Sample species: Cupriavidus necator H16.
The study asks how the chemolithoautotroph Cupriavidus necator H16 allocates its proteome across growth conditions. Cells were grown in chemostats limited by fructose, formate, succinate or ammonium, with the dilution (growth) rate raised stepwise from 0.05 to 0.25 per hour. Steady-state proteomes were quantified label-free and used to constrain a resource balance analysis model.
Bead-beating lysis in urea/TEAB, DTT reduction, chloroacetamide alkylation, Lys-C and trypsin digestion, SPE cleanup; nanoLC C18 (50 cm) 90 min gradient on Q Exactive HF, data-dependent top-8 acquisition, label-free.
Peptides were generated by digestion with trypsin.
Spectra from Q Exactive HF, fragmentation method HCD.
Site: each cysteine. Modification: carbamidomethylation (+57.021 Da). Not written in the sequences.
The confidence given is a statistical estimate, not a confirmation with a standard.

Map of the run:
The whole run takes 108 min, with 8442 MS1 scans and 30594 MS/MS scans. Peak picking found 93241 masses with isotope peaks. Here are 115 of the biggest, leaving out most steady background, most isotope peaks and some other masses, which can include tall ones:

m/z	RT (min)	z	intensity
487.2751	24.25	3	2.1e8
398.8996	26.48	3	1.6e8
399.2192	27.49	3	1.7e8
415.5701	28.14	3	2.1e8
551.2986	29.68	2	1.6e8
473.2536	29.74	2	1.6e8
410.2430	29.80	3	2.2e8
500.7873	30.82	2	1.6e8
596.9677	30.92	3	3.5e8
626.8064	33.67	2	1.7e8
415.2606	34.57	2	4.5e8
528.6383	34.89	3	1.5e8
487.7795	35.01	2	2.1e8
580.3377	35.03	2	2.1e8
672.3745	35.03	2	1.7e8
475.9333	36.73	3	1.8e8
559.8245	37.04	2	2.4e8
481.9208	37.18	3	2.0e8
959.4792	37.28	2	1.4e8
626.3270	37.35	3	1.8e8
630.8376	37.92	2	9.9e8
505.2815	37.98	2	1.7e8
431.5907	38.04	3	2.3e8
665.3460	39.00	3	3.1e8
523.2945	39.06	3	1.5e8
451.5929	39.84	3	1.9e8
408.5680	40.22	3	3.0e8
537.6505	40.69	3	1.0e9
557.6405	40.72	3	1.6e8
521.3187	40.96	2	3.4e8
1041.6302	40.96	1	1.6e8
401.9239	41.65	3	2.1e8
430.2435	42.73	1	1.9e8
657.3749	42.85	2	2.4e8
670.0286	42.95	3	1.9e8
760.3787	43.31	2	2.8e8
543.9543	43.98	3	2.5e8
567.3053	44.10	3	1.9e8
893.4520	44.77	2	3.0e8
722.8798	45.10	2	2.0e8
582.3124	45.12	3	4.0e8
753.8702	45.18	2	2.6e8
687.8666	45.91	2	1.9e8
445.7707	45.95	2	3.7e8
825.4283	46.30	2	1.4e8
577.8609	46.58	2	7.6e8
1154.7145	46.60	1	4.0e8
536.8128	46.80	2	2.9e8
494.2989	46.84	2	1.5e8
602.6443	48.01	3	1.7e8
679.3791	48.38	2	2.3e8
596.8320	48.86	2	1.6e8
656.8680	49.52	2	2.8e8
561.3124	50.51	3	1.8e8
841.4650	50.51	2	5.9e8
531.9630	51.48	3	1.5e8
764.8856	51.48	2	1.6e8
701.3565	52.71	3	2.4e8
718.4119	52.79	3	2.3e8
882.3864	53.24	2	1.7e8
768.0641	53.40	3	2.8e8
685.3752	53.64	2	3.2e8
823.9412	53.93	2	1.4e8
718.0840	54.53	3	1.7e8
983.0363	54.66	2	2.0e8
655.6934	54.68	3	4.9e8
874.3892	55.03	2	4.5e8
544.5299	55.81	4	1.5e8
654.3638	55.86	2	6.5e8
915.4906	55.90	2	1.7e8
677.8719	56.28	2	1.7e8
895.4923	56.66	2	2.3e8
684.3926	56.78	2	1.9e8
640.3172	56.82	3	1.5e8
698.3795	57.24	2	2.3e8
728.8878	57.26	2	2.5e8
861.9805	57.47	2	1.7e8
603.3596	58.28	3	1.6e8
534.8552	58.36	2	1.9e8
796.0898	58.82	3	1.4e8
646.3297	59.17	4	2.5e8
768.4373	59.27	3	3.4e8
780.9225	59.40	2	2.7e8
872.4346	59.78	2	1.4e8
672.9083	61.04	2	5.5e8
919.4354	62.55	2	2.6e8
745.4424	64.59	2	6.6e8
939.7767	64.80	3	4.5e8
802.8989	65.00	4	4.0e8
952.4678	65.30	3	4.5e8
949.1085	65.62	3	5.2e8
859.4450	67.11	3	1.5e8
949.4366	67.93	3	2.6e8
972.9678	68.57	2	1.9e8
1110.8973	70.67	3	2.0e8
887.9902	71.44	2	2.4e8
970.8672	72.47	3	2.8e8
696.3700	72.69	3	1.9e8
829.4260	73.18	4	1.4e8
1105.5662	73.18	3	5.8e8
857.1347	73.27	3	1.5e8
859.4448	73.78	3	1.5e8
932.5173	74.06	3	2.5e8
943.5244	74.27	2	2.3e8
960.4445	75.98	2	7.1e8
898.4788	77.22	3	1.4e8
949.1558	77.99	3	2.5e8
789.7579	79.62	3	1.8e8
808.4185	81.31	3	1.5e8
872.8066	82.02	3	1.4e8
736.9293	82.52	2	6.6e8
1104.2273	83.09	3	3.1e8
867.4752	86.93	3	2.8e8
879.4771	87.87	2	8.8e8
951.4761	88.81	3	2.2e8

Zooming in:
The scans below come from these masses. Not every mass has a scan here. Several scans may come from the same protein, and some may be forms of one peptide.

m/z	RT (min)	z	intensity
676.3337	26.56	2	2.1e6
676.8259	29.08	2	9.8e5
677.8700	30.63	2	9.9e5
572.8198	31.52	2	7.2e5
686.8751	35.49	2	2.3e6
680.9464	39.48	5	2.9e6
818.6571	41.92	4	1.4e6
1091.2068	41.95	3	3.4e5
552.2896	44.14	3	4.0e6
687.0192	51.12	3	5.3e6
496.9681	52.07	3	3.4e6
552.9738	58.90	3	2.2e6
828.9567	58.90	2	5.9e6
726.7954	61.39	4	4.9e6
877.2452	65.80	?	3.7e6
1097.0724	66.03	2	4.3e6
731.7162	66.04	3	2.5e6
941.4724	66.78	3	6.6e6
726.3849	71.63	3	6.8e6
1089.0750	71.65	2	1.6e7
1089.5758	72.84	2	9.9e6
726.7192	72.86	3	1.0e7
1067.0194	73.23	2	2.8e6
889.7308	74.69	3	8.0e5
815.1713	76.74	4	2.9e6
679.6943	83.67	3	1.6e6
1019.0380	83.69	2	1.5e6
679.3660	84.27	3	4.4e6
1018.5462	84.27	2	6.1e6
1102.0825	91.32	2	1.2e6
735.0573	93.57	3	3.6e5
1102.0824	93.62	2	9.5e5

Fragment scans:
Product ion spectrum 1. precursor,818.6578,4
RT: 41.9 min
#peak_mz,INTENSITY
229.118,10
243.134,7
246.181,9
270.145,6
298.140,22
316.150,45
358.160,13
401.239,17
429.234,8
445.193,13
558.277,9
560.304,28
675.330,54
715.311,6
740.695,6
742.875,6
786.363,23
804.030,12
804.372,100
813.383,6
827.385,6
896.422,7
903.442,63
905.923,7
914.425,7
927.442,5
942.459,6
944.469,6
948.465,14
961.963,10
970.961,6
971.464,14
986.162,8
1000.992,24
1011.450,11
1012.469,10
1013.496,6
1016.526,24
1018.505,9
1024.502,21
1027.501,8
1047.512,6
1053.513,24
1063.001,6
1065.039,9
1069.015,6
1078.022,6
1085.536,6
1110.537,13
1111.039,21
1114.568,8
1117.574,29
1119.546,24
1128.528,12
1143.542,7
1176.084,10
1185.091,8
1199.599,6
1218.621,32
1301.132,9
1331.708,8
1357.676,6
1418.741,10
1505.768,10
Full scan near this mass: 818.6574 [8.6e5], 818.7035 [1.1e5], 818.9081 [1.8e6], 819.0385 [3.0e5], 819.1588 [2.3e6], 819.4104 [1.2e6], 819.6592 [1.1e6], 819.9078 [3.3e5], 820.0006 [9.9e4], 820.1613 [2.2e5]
Ions assigned: internal DI at 229.118, internal IE at 243.134, y2 at 246.181, b3-H2O at 298.140, b3 at 316.150, internal DIE at 358.160, a4 at 401.239, b4 at 429.234, internal SDIE at 445.193, b5 at 558.277, y5 at 560.304, y6 at 675.330, y7-H2O at 786.363, y7 at 804.372, y8 at 903.442, b17(2+) at 927.442, y26(3+) at 948.465, b18(2+) at 970.961, b18(2+) isotope at 971.464, y27(3+) at 986.162, y19(2+) at 1000.992, y9 at 1016.526, y28(3+) at 1024.502, b19(2+) at 1027.501, y29(3+) at 1053.513, y20(2+) at 1065.039, b20-H2O(2+) at 1069.015, b20(2+) at 1078.022, y21(2+) at 1114.568, y10 at 1117.574, b21-H2O(2+) at 1119.546, b10 at 1143.542, b22-H2O(2+) at 1176.084, b22(2+) at 1185.091, y11 at 1218.621, y24(2+) at 1301.132, y12 at 1331.708, y25(2+) at 1357.676, y13 at 1418.741, y14 at 1505.768
Top candidate: LSDIELDEEVKPSSSHSSLTTLVEN(+0.98)GQEVK
Match confidence: near certain
Protein: Dyp-type peroxidase (H16_B0946, Q0K2N7)

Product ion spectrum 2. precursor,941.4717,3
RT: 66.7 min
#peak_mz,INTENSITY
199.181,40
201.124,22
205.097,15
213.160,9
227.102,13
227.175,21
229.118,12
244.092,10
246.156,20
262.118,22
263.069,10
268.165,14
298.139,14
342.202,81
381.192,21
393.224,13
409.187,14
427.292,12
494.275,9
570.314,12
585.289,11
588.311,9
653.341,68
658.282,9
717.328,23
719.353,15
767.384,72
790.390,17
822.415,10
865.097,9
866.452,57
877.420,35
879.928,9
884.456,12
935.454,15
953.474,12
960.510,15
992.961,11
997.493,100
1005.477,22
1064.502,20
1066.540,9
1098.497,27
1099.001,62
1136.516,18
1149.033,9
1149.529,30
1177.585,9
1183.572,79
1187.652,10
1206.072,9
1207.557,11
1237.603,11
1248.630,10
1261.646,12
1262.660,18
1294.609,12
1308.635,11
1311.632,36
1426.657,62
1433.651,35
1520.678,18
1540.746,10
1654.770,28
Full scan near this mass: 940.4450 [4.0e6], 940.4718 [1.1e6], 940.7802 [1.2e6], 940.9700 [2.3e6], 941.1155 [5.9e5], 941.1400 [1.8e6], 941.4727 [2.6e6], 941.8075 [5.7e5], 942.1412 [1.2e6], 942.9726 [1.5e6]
Ions assigned: y2 at 246.156, b3-H2O at 268.165, y5 at 588.311, y13(2+) at 717.328, y6 at 719.353, y7 at 790.390, y8 at 877.420, y9 at 1005.477, y10 at 1136.516, b12 at 1187.652, y11 at 1207.557, y13 at 1433.651, y14 at 1520.678
Top candidate: ATLVALQTFGNALSPEAMQSAMENVAR picked at isotope +2
Match confidence: very likely
Protein: Hypothetical membrane associated protein (H16_A0141, Q0KFC8)

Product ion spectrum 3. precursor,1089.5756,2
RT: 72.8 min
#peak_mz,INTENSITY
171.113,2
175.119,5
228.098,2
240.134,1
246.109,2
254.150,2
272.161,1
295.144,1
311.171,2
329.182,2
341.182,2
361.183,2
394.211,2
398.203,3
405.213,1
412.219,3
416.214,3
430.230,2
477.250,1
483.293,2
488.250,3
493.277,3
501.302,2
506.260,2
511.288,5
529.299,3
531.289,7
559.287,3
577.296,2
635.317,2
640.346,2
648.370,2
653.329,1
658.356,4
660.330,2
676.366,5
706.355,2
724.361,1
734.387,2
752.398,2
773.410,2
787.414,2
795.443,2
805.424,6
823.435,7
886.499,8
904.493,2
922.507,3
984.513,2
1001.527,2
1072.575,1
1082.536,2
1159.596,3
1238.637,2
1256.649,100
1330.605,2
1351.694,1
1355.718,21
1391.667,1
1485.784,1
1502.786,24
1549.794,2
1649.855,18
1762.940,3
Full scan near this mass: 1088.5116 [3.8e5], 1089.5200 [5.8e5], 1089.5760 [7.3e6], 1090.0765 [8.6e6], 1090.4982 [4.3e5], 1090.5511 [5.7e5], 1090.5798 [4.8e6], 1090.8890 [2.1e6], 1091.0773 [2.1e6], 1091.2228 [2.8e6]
Ions assigned: b2 at 171.113, y1 at 175.119, internal TGS-H2O at 228.098, internal TGS at 246.109, b3-H2O at 254.150, b3 at 272.161, internal FF at 295.144, b4-H2O at 311.171, b4 at 329.182, y3 at 361.183, internal FFV at 394.211, b5-H2O at 398.203, internal GSLF at 405.213, b5 at 416.214, a6 at 501.302, b6-H2O at 511.288, b6 at 529.299, y5 at 531.289, a7 at 648.370, b7-H2O at 658.356, y6 at 660.330, b7 at 676.366, y7 at 773.410, a8 at 795.443, b8-H2O at 805.424, b8 at 823.435, y8 at 886.499, b9-H2O at 904.493, b9 at 922.507, y9 at 1001.527, y11 at 1159.596, y12-H2O at 1238.637, y12 at 1256.649, y13 at 1355.718, y14 at 1502.786, y15 at 1649.855, y16 at 1762.940
Top candidate: AVTGSLFFVPSADLLEGLADR
Match confidence: near certain
Protein: Dyp-type peroxidase (H16_B0946, Q0K2N7)

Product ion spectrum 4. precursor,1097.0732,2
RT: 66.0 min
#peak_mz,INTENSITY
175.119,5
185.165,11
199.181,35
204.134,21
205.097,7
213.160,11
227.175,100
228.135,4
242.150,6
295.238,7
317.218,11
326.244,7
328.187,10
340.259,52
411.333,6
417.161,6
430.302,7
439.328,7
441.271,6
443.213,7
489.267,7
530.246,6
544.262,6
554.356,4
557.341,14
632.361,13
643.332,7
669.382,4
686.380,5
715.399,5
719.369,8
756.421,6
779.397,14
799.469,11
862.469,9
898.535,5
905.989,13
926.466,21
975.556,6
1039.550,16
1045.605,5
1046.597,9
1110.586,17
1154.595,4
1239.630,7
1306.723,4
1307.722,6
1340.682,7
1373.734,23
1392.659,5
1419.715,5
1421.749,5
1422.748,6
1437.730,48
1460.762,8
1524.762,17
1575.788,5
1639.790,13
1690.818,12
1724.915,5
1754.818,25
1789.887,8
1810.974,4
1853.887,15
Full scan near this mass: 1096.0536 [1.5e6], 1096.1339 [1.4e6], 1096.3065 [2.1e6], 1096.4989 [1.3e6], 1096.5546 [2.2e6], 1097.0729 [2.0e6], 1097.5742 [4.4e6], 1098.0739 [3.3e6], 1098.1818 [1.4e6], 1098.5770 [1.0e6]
Ions assigned: internal IV-CO at 185.165, a2 at 199.181, y2 at 204.134, internal IV at 213.160, b2 at 227.175, y3 at 317.218, internal LIV at 326.244, internal IVD at 328.187, b3 at 340.259, a4 at 411.333, internal VDDS at 417.161, y4 at 430.302, b4 at 439.328, internal LIVD at 441.271, internal IVDD at 443.213, b5 at 554.356, y6 at 632.361, b6 at 669.382, y7-CH4SO at 715.399, y13(2+) at 719.369, b7 at 756.421, y7 at 779.397, y8-CH4SO at 862.469, y8 at 926.466, y9-CH4SO at 975.556, y9 at 1039.550, y10 at 1110.586, b11 at 1154.595, y11 at 1239.630, y12 at 1340.682, y13-CH4SO at 1373.734, y13-H2O at 1419.715, y13 at 1437.730, y14-CH4SO at 1460.762, y14 at 1524.762, y15-CH4SO at 1575.788, y15 at 1639.790, y16-CH4SO at 1690.818, y16 at 1754.818, y17-CH4SO at 1789.887, y17 at 1853.887
Top candidate: ILIVDDSPTEALFM(+15.99)SDLLGK
Match confidence: near certain
Protein: Response regulator (pilH, Q0KDN6)

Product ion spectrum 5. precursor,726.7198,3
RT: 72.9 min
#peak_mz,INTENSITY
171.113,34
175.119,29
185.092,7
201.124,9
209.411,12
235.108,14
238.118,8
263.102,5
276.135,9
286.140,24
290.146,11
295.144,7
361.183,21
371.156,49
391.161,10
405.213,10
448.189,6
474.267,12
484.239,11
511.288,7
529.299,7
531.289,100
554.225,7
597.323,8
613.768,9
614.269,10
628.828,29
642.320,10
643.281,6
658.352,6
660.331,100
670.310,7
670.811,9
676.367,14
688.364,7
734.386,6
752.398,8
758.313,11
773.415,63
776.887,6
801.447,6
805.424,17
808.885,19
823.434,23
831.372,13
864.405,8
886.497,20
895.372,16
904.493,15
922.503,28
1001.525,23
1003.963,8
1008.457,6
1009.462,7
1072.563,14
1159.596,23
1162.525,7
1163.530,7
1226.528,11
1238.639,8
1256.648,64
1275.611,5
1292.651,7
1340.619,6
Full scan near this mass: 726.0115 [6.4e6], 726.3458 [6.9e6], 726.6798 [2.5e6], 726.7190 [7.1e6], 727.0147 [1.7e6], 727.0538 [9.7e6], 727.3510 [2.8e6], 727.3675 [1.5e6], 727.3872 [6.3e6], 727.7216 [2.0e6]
The same neutral mass as scan 3, in a different charge state and at about the same time. The peaks in common include scan 3's y3, y5, y6, y7, y8, y9, y11 and y12.
Ions assigned: b2 at 171.113, y1 at 175.119, internal PS at 185.092, internal VT at 201.124, y2 at 290.146, internal FF at 295.144, y3 at 361.183, internal PSAD at 371.156, internal GSLF at 405.213, y4 at 474.267, internal PSADL at 484.239, b6-H2O at 511.288, b6 at 529.299, y5 at 531.289, internal PSADLL at 597.323, y12(2+) at 628.828, y6-H2O at 642.320, b7-H2O at 658.352, y6 at 660.331, b7 at 676.367, y7 at 773.415, b8-H2O at 805.424, b8 at 823.434, y8 at 886.497, b9-H2O at 904.493, b9 at 922.503, y9 at 1001.525, y10 at 1072.563, y11 at 1159.596, y12-H2O at 1238.639, y12 at 1256.648, b13 at 1292.651
Top candidate: AVTGSLFFVPSADLLEGLADR
Match confidence: near certain
Protein: Dyp-type peroxidase (H16_B0946, Q0K2N7)
Apparently also in the isolation window: GIDFQYLLSMIHDSFM(+15.99)SR (3+, m/z 726.01): b3 at 286.140, y6 at 758.313, y7 at 895.372, y8 at 1008.457, y10 at 1226.528

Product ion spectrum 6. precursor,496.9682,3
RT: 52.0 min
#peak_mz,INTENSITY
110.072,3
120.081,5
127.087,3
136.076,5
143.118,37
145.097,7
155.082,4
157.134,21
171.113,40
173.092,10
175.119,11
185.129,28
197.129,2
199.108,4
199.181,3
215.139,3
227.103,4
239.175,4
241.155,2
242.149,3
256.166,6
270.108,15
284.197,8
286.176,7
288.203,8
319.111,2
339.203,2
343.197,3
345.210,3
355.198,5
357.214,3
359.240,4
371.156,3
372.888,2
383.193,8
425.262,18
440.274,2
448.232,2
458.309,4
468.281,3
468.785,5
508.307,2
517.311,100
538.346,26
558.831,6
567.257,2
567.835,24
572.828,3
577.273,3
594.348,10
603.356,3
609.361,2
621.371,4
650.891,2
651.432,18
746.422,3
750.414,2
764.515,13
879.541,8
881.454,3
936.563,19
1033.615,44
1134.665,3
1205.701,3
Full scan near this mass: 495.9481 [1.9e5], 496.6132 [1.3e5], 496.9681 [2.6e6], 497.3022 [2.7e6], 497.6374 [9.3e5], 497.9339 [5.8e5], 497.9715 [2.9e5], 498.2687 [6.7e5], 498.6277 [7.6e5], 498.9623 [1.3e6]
Ions assigned: immonium H at 110.072, internal PG-CO at 127.087, a2 at 143.118, internal AT-CO at 145.097, internal PG at 155.082, internal AI-CO at 157.134, b2 at 171.113, internal AT at 173.092, y1 at 175.119, internal AI at 185.129, internal TP at 199.108, internal AIA at 256.166, internal PGD at 270.108, b3 at 284.197, internal IAT at 286.176, y2 at 288.203, internal AIAT at 357.214, internal TPGD at 371.156, internal PGDL at 383.193, y3 at 425.262, y7(2+) at 440.274, y8(2+) at 468.785, y9-H2O(2+) at 508.307, y9(2+) at 517.311, y4 at 538.346, y10-H2O(2+) at 558.831, y10(2+) at 567.835, y11-H2O(2+) at 594.348, y11(2+) at 603.356, internal PGDLLL at 609.361, y12-H2O(2+) at 650.891, y5 at 651.432, y6 at 764.515, y7 at 879.541, y8 at 936.563, y9 at 1033.615, y10 at 1134.665, y11 at 1205.701
Top candidate: VAIATPGDLLLHIR
Match confidence: near certain
Protein: Dyp-type peroxidase (H16_B0946, Q0K2N7)

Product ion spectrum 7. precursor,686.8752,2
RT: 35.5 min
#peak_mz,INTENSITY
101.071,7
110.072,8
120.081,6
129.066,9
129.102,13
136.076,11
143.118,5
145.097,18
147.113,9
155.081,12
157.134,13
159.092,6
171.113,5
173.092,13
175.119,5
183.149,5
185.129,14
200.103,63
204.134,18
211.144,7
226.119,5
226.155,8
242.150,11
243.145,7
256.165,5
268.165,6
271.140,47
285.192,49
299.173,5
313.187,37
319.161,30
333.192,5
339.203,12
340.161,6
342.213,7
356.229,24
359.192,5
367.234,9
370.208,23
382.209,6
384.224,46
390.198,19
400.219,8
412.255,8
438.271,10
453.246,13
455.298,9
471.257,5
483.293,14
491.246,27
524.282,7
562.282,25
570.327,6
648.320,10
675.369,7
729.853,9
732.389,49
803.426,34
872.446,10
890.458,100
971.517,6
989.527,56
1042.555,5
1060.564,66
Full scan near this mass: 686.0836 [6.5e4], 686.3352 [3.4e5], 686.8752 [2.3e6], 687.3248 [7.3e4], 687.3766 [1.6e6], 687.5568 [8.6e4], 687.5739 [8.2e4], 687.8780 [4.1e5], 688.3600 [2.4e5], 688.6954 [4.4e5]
Ions assigned: y1-H2O at 129.102, y1 at 147.113, y2 at 204.134, b4-H2O at 382.209, b8-NH3(2+) at 384.224, b4 at 400.219
Top candidate: KGDVTAVIGPSGSGK
Match confidence: toss-up
Protein: ABC-type transporter, ATPase component: PAAT family (H16_A3308, Q0K6J4), if the peptide is right

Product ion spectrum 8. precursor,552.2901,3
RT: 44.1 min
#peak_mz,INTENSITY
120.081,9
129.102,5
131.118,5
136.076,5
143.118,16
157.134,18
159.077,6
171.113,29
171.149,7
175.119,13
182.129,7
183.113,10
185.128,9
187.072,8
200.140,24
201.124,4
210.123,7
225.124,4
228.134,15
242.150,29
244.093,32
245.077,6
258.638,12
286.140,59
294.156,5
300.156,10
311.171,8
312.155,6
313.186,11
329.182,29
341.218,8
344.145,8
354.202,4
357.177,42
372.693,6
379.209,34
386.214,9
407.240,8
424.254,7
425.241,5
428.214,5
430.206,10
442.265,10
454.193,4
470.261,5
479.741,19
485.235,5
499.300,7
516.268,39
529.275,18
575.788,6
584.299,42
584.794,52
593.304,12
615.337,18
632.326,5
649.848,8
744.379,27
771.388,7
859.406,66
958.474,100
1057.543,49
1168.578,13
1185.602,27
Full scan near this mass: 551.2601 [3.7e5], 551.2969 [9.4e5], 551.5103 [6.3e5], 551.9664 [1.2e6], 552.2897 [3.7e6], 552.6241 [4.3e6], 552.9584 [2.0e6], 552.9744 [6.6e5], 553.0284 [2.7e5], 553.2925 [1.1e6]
Ions assigned: immonium F at 120.081, a2 at 143.118, internal AI-CO at 157.134, internal DA-CO at 159.077, b2 at 171.113, y1 at 175.119, internal AI at 185.128, internal DA at 187.072, internal QV-CO at 200.140, internal QV at 228.134, internal IQ at 242.150, internal GDA at 244.093, internal DE at 245.077, y4(2+) at 258.638, b3 at 286.140, internal VHG at 294.156, internal DAI at 300.156, internal AIQ at 313.186, a4 at 329.182, internal IQV at 341.218, internal VDE at 344.145, b4 at 357.177, y6(2+) at 372.693, y3 at 379.209, internal DAIQ at 428.214, y7(2+) at 430.206, a5 at 442.265, b5 at 470.261, y8(2+) at 479.741, y4 at 516.268, y9(2+) at 529.275, y10-H2O(2+) at 584.299, y10-NH3(2+) at 584.794, y10(2+) at 593.304, y5 at 615.337, y11(2+) at 649.848, y6 at 744.379, y14(2+) at 771.388, y7 at 859.406, y8 at 958.474, y9 at 1057.543, y10-NH3 at 1168.578, y10 at 1185.602
Top candidate: LGDAIQVVDEVHGFR
Match confidence: near certain
Protein: Dyp-type peroxidase (H16_B0946, Q0K2N7)

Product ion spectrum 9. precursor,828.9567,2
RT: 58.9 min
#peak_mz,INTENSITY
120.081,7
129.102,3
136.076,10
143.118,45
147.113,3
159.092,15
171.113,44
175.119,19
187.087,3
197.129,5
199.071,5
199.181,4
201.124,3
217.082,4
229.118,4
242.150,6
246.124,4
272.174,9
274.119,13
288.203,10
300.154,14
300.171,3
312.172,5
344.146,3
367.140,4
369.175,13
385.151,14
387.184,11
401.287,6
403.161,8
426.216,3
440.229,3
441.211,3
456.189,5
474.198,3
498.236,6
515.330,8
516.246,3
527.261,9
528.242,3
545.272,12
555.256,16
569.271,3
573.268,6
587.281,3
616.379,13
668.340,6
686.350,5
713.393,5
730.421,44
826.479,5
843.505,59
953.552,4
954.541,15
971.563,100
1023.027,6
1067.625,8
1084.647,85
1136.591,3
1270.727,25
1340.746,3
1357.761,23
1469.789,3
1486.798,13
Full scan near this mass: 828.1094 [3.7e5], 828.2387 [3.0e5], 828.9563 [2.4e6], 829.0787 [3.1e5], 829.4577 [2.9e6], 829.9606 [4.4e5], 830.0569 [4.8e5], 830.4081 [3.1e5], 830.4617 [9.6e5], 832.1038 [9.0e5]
Ions assigned: a2 at 143.118, immonium W at 159.092, b2 at 171.113, y1 at 175.119, internal ES-H2O at 199.071, internal VE-CO at 201.124, internal ES at 217.082, internal VE at 229.118, internal LQ at 242.150, internal SW-CO at 246.124, internal WL-CO at 272.174, internal SW at 274.119, y2 at 288.203, b3 at 300.154, internal WL at 300.171, b4-H2O at 369.175, internal ESW-H2O at 385.151, b4 at 387.184, y3 at 401.287, internal ESW at 403.161, y4 at 515.330, internal ESWL at 516.246, a5 at 545.272, b5-H2O at 555.256, b5 at 573.268, y5 at 616.379, b6-H2O at 668.340, b6 at 686.350, y6-NH3 at 713.393, y6 at 730.421, y7-NH3 at 826.479, y7 at 843.505, y8-H2O at 953.552, y8-NH3 at 954.541, y8 at 971.563, y9-NH3 at 1067.625, y9 at 1084.647, y10 at 1270.727, y11 at 1357.761, y12 at 1486.798
Top candidate: AVESWLQLNTNLLR
Match confidence: near certain
Protein: Hypothetical membrane associated protein (H16_A0141, Q0KFC8)

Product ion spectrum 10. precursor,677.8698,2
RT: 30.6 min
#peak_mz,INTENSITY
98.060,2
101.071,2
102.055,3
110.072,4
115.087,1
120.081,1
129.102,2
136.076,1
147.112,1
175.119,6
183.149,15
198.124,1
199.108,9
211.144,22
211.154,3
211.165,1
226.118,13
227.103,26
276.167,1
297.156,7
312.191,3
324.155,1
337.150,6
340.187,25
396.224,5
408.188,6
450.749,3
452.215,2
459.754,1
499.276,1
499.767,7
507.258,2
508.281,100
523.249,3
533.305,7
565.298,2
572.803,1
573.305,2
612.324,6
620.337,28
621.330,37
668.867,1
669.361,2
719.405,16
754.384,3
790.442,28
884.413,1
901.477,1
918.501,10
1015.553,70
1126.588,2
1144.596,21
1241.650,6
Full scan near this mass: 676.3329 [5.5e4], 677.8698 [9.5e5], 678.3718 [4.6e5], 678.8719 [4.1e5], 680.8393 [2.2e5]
Ions assigned: immonium Q at 101.071, immonium E at 102.055, y1 at 175.119, a2 at 183.149, internal PQ-CO at 198.124, internal PE-CO at 199.108, b2 at 211.144, internal PQ at 226.118, internal PE at 227.103, y2 at 276.167, internal PQA at 297.156, a3 at 312.191, internal PEP at 324.155, b3 at 340.187, internal PQAV at 396.224, y9-H2O(2+) at 450.749, internal PEPQ at 452.215, y9(2+) at 459.754, y10-H2O(2+) at 499.276, y10-NH3(2+) at 499.767, y10(2+) at 508.281, internal PEPQA at 523.249, y5 at 533.305, b5 at 565.298, y11(2+) at 572.803, y12-H2O(2+) at 612.324, y6 at 620.337, y12(2+) at 621.330, precursor-H2O(2+) at 668.867, precursor-NH3(2+) at 669.361, y7 at 719.405, y8 at 790.442, y9-NH3 at 901.477, y9 at 918.501, y10 at 1015.553, y11-H2O at 1126.588, y11 at 1144.596, y12 at 1241.650
Top candidate: IPEPQAVSGTVTR
Match confidence: near certain
Protein: Dyp-type peroxidase (H16_B0946, Q0K2N7)

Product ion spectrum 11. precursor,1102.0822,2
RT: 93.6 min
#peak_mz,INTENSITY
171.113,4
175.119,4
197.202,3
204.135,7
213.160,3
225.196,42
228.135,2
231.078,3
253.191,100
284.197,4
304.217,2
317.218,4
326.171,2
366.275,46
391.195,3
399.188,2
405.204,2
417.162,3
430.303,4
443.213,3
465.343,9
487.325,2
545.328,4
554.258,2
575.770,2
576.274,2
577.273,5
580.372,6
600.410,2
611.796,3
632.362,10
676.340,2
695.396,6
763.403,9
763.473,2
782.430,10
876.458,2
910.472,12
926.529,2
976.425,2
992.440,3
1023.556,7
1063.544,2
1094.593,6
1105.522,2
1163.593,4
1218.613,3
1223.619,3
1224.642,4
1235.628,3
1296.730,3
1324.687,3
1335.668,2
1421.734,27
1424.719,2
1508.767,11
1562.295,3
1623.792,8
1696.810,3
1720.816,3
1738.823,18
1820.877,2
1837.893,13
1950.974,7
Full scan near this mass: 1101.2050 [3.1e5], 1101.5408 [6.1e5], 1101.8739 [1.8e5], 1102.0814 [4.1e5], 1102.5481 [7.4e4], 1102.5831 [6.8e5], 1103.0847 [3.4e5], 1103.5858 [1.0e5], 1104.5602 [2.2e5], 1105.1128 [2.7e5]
Relative to scan 4, this peptide measures about 10.02 Da heavier. Shared peaks include that scan's y2, y3, y4 and y6.
Ions assigned: internal LG at 171.113, y2 at 204.135, internal IV at 213.160, a2 at 225.196, b2 at 253.191, internal LLG at 284.197, y3 at 317.218, b3 at 366.275, internal PTEA at 399.188, internal VDDS at 417.162, y4 at 430.303, internal IVDD at 443.213, b4 at 465.343, y5 at 545.328, b5 at 580.372, y6 at 632.362, b6 at 695.396, y7 at 763.403, b7 at 782.430, y8 at 910.472, y9 at 1023.556, y10 at 1094.593, y12 at 1324.687, y13 at 1421.734, y14 at 1508.767, y15 at 1623.792, y16-H2O at 1720.816, y16 at 1738.823, y17-NH3 at 1820.877, y17 at 1837.893, y18 at 1950.974
Top candidate: (+26.02)-ILIVDDSPTEALFMSDLLGK
Match confidence: very likely
Protein: Response regulator (pilH, Q0KDN6)

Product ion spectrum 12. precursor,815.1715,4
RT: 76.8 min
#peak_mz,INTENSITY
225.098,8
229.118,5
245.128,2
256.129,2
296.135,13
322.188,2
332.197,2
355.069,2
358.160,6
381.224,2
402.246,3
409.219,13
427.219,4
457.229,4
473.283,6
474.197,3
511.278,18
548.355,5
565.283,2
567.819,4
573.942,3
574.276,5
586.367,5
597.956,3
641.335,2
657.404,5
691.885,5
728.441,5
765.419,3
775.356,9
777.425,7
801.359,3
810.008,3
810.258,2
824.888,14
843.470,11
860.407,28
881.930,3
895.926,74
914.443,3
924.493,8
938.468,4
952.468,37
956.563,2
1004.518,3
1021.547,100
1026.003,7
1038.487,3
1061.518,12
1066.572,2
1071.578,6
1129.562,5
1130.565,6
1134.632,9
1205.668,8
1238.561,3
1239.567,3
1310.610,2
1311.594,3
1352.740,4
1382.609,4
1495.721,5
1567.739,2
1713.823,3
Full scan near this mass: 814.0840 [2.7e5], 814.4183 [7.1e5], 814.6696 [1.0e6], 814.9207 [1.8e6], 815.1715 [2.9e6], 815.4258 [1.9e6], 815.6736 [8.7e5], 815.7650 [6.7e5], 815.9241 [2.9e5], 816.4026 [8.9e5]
Ions assigned: b2 at 225.098, internal DL at 229.118, internal PF at 245.128, b3 at 296.135, y2 at 322.188, y5(2+) at 332.197, a4 at 381.224, b4 at 409.219, internal PFND at 474.197, y8(2+) at 511.278, y4 at 548.355, y9(2+) at 567.819, b16(3+) at 573.942, b16(3+) isotope at 574.276, b14(2+) at 775.356, y6 at 777.425, b15(2+) at 824.888, b16(2+) at 860.407, b17(2+) at 895.926, y7 at 924.493, b18(2+) at 952.468, y8-NH3 at 1004.518, y8 at 1021.547, b19(2+) at 1026.003, b20(2+) at 1061.518, y9 at 1134.632, y10 at 1205.668, y11 at 1352.740
Top candidate: SHALPDDAAWRVDDVAALFALPFNDLLFR picked at isotope +2
Match confidence: near certain
Protein: Biotin synthase (bioB, Q0KF86)

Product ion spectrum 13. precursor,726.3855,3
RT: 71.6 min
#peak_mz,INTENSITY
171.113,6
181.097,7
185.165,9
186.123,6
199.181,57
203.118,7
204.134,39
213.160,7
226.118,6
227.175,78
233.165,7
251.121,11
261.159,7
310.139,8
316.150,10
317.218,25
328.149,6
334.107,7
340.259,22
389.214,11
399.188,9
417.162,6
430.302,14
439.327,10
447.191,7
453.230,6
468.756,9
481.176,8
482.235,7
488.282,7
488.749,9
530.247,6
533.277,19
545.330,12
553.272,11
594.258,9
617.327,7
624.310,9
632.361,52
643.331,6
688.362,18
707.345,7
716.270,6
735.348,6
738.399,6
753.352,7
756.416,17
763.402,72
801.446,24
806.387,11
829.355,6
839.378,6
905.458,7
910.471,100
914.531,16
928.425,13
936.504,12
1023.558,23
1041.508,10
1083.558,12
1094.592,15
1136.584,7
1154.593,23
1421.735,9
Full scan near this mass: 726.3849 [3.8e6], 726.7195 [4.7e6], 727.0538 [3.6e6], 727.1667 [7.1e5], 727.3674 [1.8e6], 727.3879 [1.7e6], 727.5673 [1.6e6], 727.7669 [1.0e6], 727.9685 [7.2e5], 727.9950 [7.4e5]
Compared with scan 4, the neutral mass is about 16.00 Da lighter. Shared peaks include that scan's b3, b4, b7, b11, y2, y3, y4 and y6. Moved by the same mass: that scan's y7 to 763.402, y8 to 910.471, y9 to 1023.558, y10 to 1094.592, y13 to 1421.735.
Ions assigned: internal LG at 171.113, internal IV-CO at 185.165, y2-H2O at 186.123, a2 at 199.181, y2 at 204.134, internal IV at 213.160, b2 at 227.175, internal LF-CO at 233.165, internal LF at 261.159, internal PTE-H2O at 310.139, internal SDL at 316.150, y3 at 317.218, internal PTE at 328.149, internal MSD at 334.107, b3 at 340.259, internal PTEA at 399.188, internal VDDS at 417.162, y4 at 430.302, b4 at 439.327, internal MSDL at 447.191, internal FMSD at 481.176, y5 at 545.330, y6 at 632.361, b7-H2O at 738.399, b7 at 756.416, y7 at 763.402, y8 at 910.471, b9-H2O at 936.504, y9 at 1023.558, b10 at 1083.558, y10 at 1094.592, b11-H2O at 1136.584, b11 at 1154.593, y13 at 1421.735
Top candidate: ILIVDDSPTEALFMSDLLGK
Match confidence: near certain
Protein: Response regulator (pilH, Q0KDN6)
Apparently also in the isolation window: FGVSAAAMAVAAAPGAGGAAAAEEQTEFNVILAEVGANK (5+, m/z 727.17): y4 at 389.214, y5 at 488.282, y6 at 617.327, y7 at 688.362, b8 at 735.348, y8 at 801.446, b9 at 806.387, b10 at 905.458, y9 at 914.531

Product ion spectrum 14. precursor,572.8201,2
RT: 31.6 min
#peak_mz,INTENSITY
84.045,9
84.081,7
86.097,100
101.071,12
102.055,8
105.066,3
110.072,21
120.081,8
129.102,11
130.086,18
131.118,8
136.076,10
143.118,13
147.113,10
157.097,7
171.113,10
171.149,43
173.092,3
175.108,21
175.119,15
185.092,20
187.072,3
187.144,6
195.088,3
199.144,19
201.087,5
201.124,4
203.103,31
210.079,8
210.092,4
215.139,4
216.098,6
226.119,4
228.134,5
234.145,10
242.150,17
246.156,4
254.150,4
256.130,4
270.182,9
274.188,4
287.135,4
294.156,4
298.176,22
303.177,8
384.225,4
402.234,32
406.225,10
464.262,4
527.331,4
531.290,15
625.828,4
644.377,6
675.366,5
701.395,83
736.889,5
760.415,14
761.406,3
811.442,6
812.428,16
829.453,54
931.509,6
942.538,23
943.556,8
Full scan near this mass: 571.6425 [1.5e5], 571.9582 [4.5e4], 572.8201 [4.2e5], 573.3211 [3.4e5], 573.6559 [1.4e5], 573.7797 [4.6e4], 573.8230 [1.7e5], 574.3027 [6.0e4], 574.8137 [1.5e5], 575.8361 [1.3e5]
Ions assigned: immonium E-H2O at 84.045, immonium L/I at 86.097, immonium Q at 101.071, immonium E at 102.055, internal GL-CO at 143.118, internal GL at 171.113, a2 at 175.108, y1 at 175.119, b2-H2O at 185.092, internal TI-CO at 187.144, b2 at 203.103, internal TI at 215.139, internal VQ at 228.134, internal IQ at 242.150, b3-H2O at 298.176, y2 at 303.177, y7-H2O(2+) at 406.225, y4 at 531.290, y5 at 644.377, y6 at 701.395, y7-H2O at 811.442, y7-NH3 at 812.428, y7 at 829.453, y8 at 942.538
Top candidate: TTIQGLEVQR
Match confidence: near certain
Protein: Hypothetical membrane associated protein (H16_A0141, Q0KFC8)

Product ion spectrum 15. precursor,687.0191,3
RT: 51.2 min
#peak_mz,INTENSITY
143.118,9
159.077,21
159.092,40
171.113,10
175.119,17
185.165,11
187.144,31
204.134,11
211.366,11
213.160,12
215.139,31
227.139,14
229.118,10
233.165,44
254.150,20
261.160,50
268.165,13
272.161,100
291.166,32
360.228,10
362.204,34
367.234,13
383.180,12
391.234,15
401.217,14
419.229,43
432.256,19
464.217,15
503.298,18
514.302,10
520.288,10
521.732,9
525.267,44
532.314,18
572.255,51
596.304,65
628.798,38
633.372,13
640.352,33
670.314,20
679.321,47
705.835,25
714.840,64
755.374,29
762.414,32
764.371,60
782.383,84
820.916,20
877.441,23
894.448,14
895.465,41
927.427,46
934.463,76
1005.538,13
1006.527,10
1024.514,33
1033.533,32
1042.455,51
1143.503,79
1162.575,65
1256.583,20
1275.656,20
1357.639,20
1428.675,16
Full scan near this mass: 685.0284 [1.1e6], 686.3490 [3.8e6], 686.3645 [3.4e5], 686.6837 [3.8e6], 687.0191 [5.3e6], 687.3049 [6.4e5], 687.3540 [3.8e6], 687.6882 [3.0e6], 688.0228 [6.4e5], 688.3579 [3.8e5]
Ions assigned: internal VA-CO at 143.118, b2 at 159.077, internal VA at 171.113, y1 at 175.119, internal IV-CO at 185.165, internal TL-CO at 187.144, internal IV at 213.160, internal TL at 215.139, internal IF-CO at 233.165, b3-H2O at 254.150, internal IF at 261.160, b3 at 272.161, internal FIV at 360.228, a4 at 391.234, b4-H2O at 401.217, b4 at 419.229, y4 at 432.256, y9(2+) at 464.217, y5 at 503.298, b5-H2O at 514.302, y10(2+) at 521.732, b5 at 532.314, y11(2+) at 572.255, y12(2+) at 628.798, y6 at 640.352, y13-H2O(2+) at 670.314, y13(2+) at 679.321, y14-H2O(2+) at 705.835, y14(2+) at 714.840, y7 at 755.374, y15(2+) at 764.371, y16(2+) at 820.916, y17(2+) at 894.448, y9 at 927.427, y10 at 1042.455, y11 at 1143.503, y12 at 1256.583, y13 at 1357.639, y14 at 1428.675
Top candidate: SAIFIVATLTDGDDHAGTVR
Match confidence: near certain
Protein: Dyp-type peroxidase (H16_B0946, Q0K2N7)

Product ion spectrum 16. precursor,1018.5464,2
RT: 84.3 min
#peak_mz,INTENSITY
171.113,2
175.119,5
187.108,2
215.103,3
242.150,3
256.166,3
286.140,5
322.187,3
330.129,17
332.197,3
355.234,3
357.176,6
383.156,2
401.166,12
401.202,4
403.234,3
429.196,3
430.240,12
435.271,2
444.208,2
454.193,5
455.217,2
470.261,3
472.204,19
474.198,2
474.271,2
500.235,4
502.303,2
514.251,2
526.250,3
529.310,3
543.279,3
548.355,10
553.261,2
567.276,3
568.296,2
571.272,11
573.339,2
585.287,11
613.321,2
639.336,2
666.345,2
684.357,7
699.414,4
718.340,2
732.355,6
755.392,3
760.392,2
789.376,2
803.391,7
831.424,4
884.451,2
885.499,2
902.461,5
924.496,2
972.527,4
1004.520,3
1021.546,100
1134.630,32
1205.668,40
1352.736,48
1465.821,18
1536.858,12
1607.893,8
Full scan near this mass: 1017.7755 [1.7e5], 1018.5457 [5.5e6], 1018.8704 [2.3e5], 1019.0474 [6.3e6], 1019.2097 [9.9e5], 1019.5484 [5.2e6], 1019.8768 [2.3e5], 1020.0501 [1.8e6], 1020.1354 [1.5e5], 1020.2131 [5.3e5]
Ions assigned: internal VA at 171.113, y1 at 175.119, a2 at 187.108, b2 at 215.103, internal VAA at 242.150, internal AAL at 256.166, internal DVA at 286.140, y2 at 322.187, b3 at 330.129, internal ALF at 332.197, internal VAAL at 355.234, internal DVAA at 357.176, internal DDVA at 401.166, a4 at 401.202, internal AALF at 403.234, b4 at 429.196, y3 at 435.271, internal PFND at 474.198, b5 at 500.235, a6 at 543.279, y4 at 548.355, b6-H2O at 553.261, b6 at 571.272, b7-H2O at 666.345, b7 at 684.357, y6-NH3 at 760.392, b8 at 831.424, b9-H2O at 884.451, b9 at 902.461, y7 at 924.496, y8-NH3 at 1004.520, y8 at 1021.546, y9 at 1134.630, y10 at 1205.668, y11 at 1352.736, y12 at 1465.821, y13 at 1536.858, y14 at 1607.893
Top candidate: VDDVAALFALPFNDLLFR
Match confidence: near certain
Protein: Biotin synthase (bioB, Q0KF86)

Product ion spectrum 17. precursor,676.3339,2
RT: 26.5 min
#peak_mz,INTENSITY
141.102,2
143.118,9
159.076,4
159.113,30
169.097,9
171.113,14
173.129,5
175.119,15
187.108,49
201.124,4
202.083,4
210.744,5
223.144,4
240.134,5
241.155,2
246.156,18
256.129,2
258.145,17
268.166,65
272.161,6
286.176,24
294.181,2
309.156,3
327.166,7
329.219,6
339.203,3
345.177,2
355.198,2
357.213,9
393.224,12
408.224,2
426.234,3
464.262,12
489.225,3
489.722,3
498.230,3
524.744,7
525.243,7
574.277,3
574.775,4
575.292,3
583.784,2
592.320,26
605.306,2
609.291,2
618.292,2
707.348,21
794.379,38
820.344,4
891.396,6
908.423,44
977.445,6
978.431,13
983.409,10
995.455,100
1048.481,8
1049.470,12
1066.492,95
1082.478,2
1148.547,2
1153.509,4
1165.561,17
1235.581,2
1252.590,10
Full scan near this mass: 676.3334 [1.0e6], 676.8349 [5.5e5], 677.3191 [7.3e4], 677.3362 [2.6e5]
Ions assigned: internal VA-CO at 143.118, internal AS at 159.076, a2 at 159.113, b2-H2O at 169.097, internal VA at 171.113, y1 at 175.119, b2 at 187.108, internal SN at 202.083, internal SVA-H2O at 240.134, y2 at 246.156, internal SVA at 258.145, b3-H2O at 268.166, b3 at 286.176, a4 at 329.219, b4-H2O at 339.203, internal SVAS at 345.177, b4 at 357.213, y3 at 393.224, b5-H2O at 426.234, y4 at 464.262, y9-H2O(2+) at 489.225, y9-NH3(2+) at 489.722, y9(2+) at 498.230, y10-H2O(2+) at 524.744, y10-H2O(2+) isotope at 525.243, y11-H2O(2+) at 574.277, y11-NH3(2+) at 574.775, y5-NH3 at 575.292, y5 at 592.320, y12-NH3(2+) at 618.292, y6 at 707.348, y7 at 794.379, y8-NH3 at 891.396, y8 at 908.423, y9-H2O at 977.445, y9-NH3 at 978.431, y9 at 995.455, y10-H2O at 1048.481, y10-NH3 at 1049.470, y10 at 1066.492, y11 at 1165.561, y12 at 1252.590
Top candidate: VSVASNSDQAFAR
Match confidence: near certain
Protein: Response regulator (pilH, Q0KDN6)
Apparently also in the isolation window: TVAVYSDADADAR (2+, m/z 677.32): b2 at 201.124, b3 at 272.161, y8 at 820.344, y9 at 983.409, y10 at 1082.478, y11 at 1153.509

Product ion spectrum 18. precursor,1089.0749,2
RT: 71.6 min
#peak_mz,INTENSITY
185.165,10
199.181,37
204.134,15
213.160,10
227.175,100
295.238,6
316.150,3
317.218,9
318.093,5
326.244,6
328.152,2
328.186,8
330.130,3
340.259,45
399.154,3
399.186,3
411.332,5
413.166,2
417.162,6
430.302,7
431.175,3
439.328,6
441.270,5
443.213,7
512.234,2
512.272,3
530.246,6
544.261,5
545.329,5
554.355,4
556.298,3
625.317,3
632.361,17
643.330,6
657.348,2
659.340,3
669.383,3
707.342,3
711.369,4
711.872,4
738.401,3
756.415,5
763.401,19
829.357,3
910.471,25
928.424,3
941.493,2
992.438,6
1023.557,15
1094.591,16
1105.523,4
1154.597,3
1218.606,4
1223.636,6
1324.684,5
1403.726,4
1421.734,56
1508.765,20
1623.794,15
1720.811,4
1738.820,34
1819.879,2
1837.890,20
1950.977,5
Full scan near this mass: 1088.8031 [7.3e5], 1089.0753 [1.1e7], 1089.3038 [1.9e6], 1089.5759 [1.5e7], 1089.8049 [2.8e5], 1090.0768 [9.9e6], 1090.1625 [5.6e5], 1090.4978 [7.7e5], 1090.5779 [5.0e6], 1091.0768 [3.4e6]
The same neutral mass as scan 13, at another charge and at about the same time. Recurring here: scan 13's y4, y5, y6, y7, y8, y9, y10 and y13.
Ions assigned: internal IV-CO at 185.165, a2 at 199.181, y2 at 204.134, internal IV at 213.160, b2 at 227.175, internal SDL at 316.150, y3 at 317.218, internal DDS at 318.093, internal LIV at 326.244, internal PTE at 328.152, internal IVD at 328.186, internal VDD at 330.130, b3 at 340.259, internal PTEA at 399.186, a4 at 411.332, internal VDDS at 417.162, y4 at 430.302, b4 at 439.328, internal LIVD at 441.270, internal IVDD at 443.213, internal PTEAL at 512.272, y5 at 545.329, b5 at 554.355, y6 at 632.361, internal PTEALF at 659.340, b6 at 669.383, y13(2+) at 711.369, y13(2+) isotope at 711.872, b7-H2O at 738.401, b7 at 756.415, y7 at 763.401, y8 at 910.471, y9 at 1023.557, y10 at 1094.591, b11 at 1154.597, y11 at 1223.636, y12 at 1324.684, y13-H2O at 1403.726, y13 at 1421.734, y14 at 1508.765, y15 at 1623.794, y16-H2O at 1720.811, y16 at 1738.820, y17-H2O at 1819.879, y17 at 1837.890, y18 at 1950.977
Top candidate: ILIVDDSPTEALFMSDLLGK
Match confidence: near certain
Protein: Response regulator (pilH, Q0KDN6)

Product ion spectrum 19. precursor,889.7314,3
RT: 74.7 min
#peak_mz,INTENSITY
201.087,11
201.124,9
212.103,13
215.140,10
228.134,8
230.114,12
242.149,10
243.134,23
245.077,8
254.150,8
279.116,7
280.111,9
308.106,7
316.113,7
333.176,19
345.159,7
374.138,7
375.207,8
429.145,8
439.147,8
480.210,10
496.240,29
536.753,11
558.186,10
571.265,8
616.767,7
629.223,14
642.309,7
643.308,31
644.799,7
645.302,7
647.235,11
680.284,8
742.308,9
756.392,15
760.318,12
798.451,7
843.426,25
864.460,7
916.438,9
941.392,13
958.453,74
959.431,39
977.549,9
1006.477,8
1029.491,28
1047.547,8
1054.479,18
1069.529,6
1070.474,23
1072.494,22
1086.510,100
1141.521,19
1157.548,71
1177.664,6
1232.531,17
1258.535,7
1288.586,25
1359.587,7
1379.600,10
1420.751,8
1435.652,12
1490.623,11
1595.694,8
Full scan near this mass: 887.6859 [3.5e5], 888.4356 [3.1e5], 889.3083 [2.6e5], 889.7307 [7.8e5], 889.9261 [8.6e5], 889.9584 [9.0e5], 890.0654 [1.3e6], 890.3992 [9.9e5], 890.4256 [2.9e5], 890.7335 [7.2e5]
Ions assigned: b2 at 201.087, internal SI at 201.124, internal LQ at 242.149, internal DE at 245.077, internal FM at 279.116, internal CF-CO at 280.111, internal CF at 308.106, internal DEA at 316.113, y3 at 333.176, internal ALC at 345.159, b4-H2O at 429.145, internal CFM at 439.147, y4 at 496.240, b5-H2O at 558.186, b6-H2O at 629.223, y5 at 643.308, y12(2+) at 644.799, y12(2+) isotope at 645.302, b6 at 647.235, b7-H2O at 742.308, y6 at 756.392, b7 at 760.318, y7 at 843.426, y8 at 958.453, y9 at 1029.491, b10-H2O at 1054.479, b10 at 1072.494, y10 at 1086.510, y11 at 1157.548, b11 at 1232.531, y12 at 1288.586, b12 at 1379.600, y13 at 1435.652, y14 at 1595.694
Top candidate: EAMDEALQALCFMAGAN(+0.98)SIFYGEK
Match confidence: near certain
Protein: Biotin synthase (bioB, Q0KF86)

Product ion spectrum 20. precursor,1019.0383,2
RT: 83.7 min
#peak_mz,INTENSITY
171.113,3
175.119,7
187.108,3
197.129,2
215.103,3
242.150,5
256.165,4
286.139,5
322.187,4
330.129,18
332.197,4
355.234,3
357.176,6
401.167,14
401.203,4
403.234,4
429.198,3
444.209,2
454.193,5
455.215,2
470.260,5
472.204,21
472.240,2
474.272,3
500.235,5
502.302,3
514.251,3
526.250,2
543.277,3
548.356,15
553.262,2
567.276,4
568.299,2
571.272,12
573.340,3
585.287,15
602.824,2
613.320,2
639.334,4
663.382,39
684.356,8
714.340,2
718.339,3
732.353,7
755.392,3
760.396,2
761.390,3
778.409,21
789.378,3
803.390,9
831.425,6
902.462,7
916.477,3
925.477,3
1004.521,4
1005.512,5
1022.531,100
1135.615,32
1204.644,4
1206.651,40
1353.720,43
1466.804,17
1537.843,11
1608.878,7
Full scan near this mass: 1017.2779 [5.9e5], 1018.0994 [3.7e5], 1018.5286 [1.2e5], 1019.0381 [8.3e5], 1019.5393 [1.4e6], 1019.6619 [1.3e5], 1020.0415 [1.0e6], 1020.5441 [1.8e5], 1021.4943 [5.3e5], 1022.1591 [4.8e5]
Relative to scan 16, this peptide measures about 0.98 Da heavier. The peaks in common include that scan's b5, b6, b7, b8, b9, y1, y2 and y4. Moved by the same mass: scan 16's y7 to 925.477, y8 to 1022.531, y9 to 1135.615, y10 to 1206.651, y11 to 1353.720.
Ions assigned: internal VA at 171.113, y1 at 175.119, a2 at 187.108, b2 at 215.103, internal VAA at 242.150, internal AAL at 256.165, internal DVA at 286.139, y2 at 322.187, b3 at 330.129, internal ALF at 332.197, internal VAAL at 355.234, internal DVAA at 357.176, internal DDVA at 401.167, a4 at 401.203, internal AALF at 403.234, b4 at 429.198, a5 at 472.240, b5 at 500.235, a6 at 543.277, y4 at 548.356, b6-H2O at 553.262, b6 at 571.272, y5 at 663.382, b7 at 684.356, y6-H2O at 760.396, y6-NH3 at 761.390, y6 at 778.409, b8 at 831.425, b9 at 902.462, y7 at 925.477, y8-H2O at 1004.521, y8-NH3 at 1005.512, y8 at 1022.531, y9 at 1135.615, y10 at 1206.651, y11 at 1353.720, y12 at 1466.804, y13 at 1537.843, y14 at 1608.878
Top candidate: VDDVAALFALPFN(+0.98)DLLFR
Match confidence: near certain
Protein: Biotin synthase (bioB, Q0KF86)

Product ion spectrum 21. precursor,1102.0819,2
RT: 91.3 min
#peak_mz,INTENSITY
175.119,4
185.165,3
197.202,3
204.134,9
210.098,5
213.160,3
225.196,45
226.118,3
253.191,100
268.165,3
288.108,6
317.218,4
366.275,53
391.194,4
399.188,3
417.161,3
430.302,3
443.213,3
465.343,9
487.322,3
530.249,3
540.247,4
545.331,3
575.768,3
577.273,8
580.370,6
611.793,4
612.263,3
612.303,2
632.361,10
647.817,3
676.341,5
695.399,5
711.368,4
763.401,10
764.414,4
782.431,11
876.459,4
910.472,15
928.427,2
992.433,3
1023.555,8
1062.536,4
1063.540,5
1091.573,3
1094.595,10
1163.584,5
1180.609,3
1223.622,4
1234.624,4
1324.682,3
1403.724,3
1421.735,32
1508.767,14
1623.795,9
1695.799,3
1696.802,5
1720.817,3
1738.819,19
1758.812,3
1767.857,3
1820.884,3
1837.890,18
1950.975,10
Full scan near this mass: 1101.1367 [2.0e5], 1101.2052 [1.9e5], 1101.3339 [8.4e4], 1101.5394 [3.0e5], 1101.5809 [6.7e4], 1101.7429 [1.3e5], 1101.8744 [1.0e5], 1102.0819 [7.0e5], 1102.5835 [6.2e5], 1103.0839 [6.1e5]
The same precursor as scan 11, but 2 min earlier. Shared peaks include that scan's y10, y12, y13, y14, y15, y16, y17 and y18.
Ions assigned: internal IV-CO at 185.165, y2 at 204.134, internal IV at 213.160, a2 at 225.196, b2 at 253.191, y3 at 317.218, b3 at 366.275, internal PTEA at 399.188, internal VDDS at 417.161, y4 at 430.302, internal IVDD at 443.213, b4 at 465.343, y5 at 545.331, b5 at 580.370, y6 at 632.361, b6 at 695.399, y13(2+) at 711.368, y7 at 763.401, b7-H2O at 764.414, b7 at 782.431, y8 at 910.472, y9 at 1023.555, y10 at 1094.595, b11 at 1180.609, y12 at 1324.682, y13-H2O at 1403.724, y13 at 1421.735, y14 at 1508.767, y15 at 1623.795, y16-H2O at 1720.817, y16 at 1738.819, y17 at 1837.890, y18 at 1950.975
Top candidate: (+26.02)-ILIVDDSPTEALFMSDLLGK
Match confidence: likely
Protein: Response regulator (pilH, Q0KDN6), if the peptide is right

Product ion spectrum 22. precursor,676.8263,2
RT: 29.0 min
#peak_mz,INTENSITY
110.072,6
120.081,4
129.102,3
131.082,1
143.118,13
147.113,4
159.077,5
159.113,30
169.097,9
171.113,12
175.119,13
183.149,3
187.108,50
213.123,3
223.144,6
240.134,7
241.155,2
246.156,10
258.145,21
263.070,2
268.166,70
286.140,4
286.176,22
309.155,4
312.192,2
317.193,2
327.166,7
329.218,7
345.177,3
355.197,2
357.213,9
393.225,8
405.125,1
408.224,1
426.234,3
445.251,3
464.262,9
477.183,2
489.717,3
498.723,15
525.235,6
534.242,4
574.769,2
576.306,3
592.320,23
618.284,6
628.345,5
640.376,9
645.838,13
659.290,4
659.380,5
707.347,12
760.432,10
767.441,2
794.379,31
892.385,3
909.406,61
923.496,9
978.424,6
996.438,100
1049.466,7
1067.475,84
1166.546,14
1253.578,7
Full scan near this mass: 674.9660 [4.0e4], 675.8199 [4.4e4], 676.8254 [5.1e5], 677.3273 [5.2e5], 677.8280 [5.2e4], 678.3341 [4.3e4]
Relative to scan 17, this peptide measures about 0.98 Da heavier. Shared peaks include that scan's b4, y1, y2, y3, y4, y5, y6 and y7. Shifted by that mass, divided by the ion's charge: that scan's y8 to 909.406, y9 to 996.438, y9(2+) to 498.723, y10 to 1067.475, y11 to 1166.546.
Ions assigned: immonium F at 120.081, internal AS-CO at 131.082, internal VA-CO at 143.118, internal AS at 159.077, a2 at 159.113, b2-H2O at 169.097, internal VA at 171.113, y1 at 175.119, b2 at 187.108, internal SVA-H2O at 240.134, y2 at 246.156, internal SVA at 258.145, b3-H2O at 268.166, b3 at 286.176, a4 at 329.218, internal SVAS at 345.177, b4 at 357.213, y3 at 393.225, internal SN(+0.98)SD at 405.125, b5-H2O at 426.234, y4 at 464.262, y9-H2O(2+) at 489.717, y9(2+) at 498.723, y10-H2O(2+) at 525.235, y10(2+) at 534.242, y11-H2O(2+) at 574.769, y5 at 592.320, y12-H2O(2+) at 618.284, y6 at 707.347, y7 at 794.379, y8-NH3 at 892.385, y8 at 909.406, y9-H2O at 978.424, y9 at 996.438, y10-H2O at 1049.466, y10 at 1067.475, y11 at 1166.546, y12 at 1253.578
Top candidate: VSVASN(+0.98)SDQAFAR
Match confidence: near certain
Protein: Response regulator (pilH, Q0KDN6)

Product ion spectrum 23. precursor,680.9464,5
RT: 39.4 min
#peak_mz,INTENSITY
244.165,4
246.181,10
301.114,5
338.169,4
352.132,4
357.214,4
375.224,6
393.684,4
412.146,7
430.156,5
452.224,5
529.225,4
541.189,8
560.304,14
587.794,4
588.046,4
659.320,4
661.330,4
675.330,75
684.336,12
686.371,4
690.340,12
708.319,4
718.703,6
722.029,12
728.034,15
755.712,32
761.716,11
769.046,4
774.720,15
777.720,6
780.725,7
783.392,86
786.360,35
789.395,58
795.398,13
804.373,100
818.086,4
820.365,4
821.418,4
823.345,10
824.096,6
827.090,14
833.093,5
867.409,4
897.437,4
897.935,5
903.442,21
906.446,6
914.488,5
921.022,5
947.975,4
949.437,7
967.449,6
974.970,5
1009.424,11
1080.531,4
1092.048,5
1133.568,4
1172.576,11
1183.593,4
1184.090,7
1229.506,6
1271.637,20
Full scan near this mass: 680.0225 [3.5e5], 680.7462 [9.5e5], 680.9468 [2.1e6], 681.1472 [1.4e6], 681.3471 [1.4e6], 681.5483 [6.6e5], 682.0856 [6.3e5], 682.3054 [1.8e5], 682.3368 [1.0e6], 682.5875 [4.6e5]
Ions assigned: y2 at 246.181, internal N(+0.98)GQ at 301.114, y6(2+) at 338.169, y3-H2O at 357.214, y3 at 375.224, y7-H2O(2+) at 393.684, internal EN(+0.98)GQ at 430.156, y8(2+) at 452.224, y5 at 560.304, b18(3+) at 661.330, y6 at 675.330, b6 at 686.371, b19(3+) at 690.340, b20(3+) at 728.034, b21(3+) at 761.716, y7-H2O at 786.360, b22(3+) at 795.398, y7 at 804.373, b23(3+) at 833.093, y8 at 903.442, b8 at 914.488, b17(2+) at 947.975, b21-NH3(2+) at 1133.568, b10 at 1172.576, b22-H2O(2+) at 1183.593, b22-NH3(2+) at 1184.090, b11 at 1271.637
Top candidate: KLSDIELDEEVKPSSSHSSLTTLVEN(+0.98)GQEVK picked at isotope +1
Match confidence: very likely
Protein: Dyp-type peroxidase (H16_B0946, Q0K2N7)

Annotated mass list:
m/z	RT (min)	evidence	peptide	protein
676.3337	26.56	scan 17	VSVASNSDQAFAR	pilH
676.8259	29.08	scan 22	VSVASN(+0.98)SDQAFAR	pilH
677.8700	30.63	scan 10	IPEPQAVSGTVTR	Dyp-type peroxidase (Q0K2N7)
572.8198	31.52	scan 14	TTIQGLEVQR	Hypothetical membrane associated protein (Q0KFC8)
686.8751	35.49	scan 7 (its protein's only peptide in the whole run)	KGDVTAVIGPSGSGK (only a guess)	ABC-type transporter, ATPase component: PAAT family (Q0K6J4), if the peptide is right (rests on one peptide)
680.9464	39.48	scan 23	KLSDIELDEEVKPSSSHSSLTTLVEN(+0.98)GQEVK picked at isotope +1	Dyp-type peroxidase (Q0K2N7)
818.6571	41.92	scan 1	LSDIELDEEVKPSSSHSSLTTLVEN(+0.98)GQEVK	Dyp-type peroxidase (Q0K2N7)
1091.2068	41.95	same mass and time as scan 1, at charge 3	LSDIELDEEVKPSSSHSSLTTLVEN(+0.98)GQEVK	Dyp-type peroxidase (Q0K2N7)
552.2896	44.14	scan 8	LGDAIQVVDEVHGFR	Dyp-type peroxidase (Q0K2N7)
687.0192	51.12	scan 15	SAIFIVATLTDGDDHAGTVR	Dyp-type peroxidase (Q0K2N7)
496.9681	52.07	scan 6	VAIATPGDLLLHIR	Dyp-type peroxidase (Q0K2N7)
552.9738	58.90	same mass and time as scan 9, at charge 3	AVESWLQLNTNLLR	Hypothetical membrane associated protein (Q0KFC8)
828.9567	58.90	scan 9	AVESWLQLNTNLLR	Hypothetical membrane associated protein (Q0KFC8)
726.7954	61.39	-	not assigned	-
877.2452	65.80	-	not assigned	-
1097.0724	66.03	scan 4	ILIVDDSPTEALFM(+15.99)SDLLGK	pilH
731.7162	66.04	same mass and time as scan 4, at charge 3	ILIVDDSPTEALFM(+15.99)SDLLGK	pilH
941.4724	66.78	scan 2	ATLVALQTFGNALSPEAMQSAMENVAR picked at isotope +2	Hypothetical membrane associated protein (Q0KFC8)
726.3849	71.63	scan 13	ILIVDDSPTEALFMSDLLGK	pilH
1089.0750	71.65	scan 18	ILIVDDSPTEALFMSDLLGK	pilH
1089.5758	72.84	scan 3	AVTGSLFFVPSADLLEGLADR	Dyp-type peroxidase (Q0K2N7)
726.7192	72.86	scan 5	AVTGSLFFVPSADLLEGLADR	Dyp-type peroxidase (Q0K2N7)
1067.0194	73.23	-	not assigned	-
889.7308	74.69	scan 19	EAMDEALQALCFMAGAN(+0.98)SIFYGEK	bioB
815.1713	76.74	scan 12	SHALPDDAAWRVDDVAALFALPFNDLLFR picked at isotope +2	bioB
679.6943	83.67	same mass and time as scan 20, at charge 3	VDDVAALFALPFN(+0.98)DLLFR	bioB
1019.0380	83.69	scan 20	VDDVAALFALPFN(+0.98)DLLFR	bioB
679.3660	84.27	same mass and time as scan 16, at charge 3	VDDVAALFALPFNDLLFR	bioB
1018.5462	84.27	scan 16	VDDVAALFALPFNDLLFR	bioB
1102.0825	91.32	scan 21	(+26.02)-ILIVDDSPTEALFMSDLLGK (uncertain)	pilH, if the peptide is right
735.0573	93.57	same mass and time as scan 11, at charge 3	(+26.02)-ILIVDDSPTEALFMSDLLGK	pilH
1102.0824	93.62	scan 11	(+26.02)-ILIVDDSPTEALFMSDLLGK	pilH

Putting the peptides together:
- Scans 1, 3, 5, 6, 8, 10, 15 and 23: 7 peptides of Dyp-type peroxidase (H16_B0946, Q0K2N7). These scans cover residues 5-37, 94-107, 125-139, 208-238 and 293-313 of its 318 residues.
- Scans 2, 9 and 14: 3 peptides of Hypothetical membrane associated protein (H16_A0141, Q0KFC8). These scans cover residues 54-104 of its 263 residues.
- Scans 4, 11, 13, 17, 18 and 22: 2 peptides of Response regulator (pilH, Q0KDN6). These scans cover residues 7-26 and 31-43 of its 123 residues. Scan 21 may belong here too.
- Scans 12, 16, 19 and 20: 3 peptides of Biotin synthase (bioB, Q0KF86). These scans cover residues 24-52 and 292-315 of its 343 residues.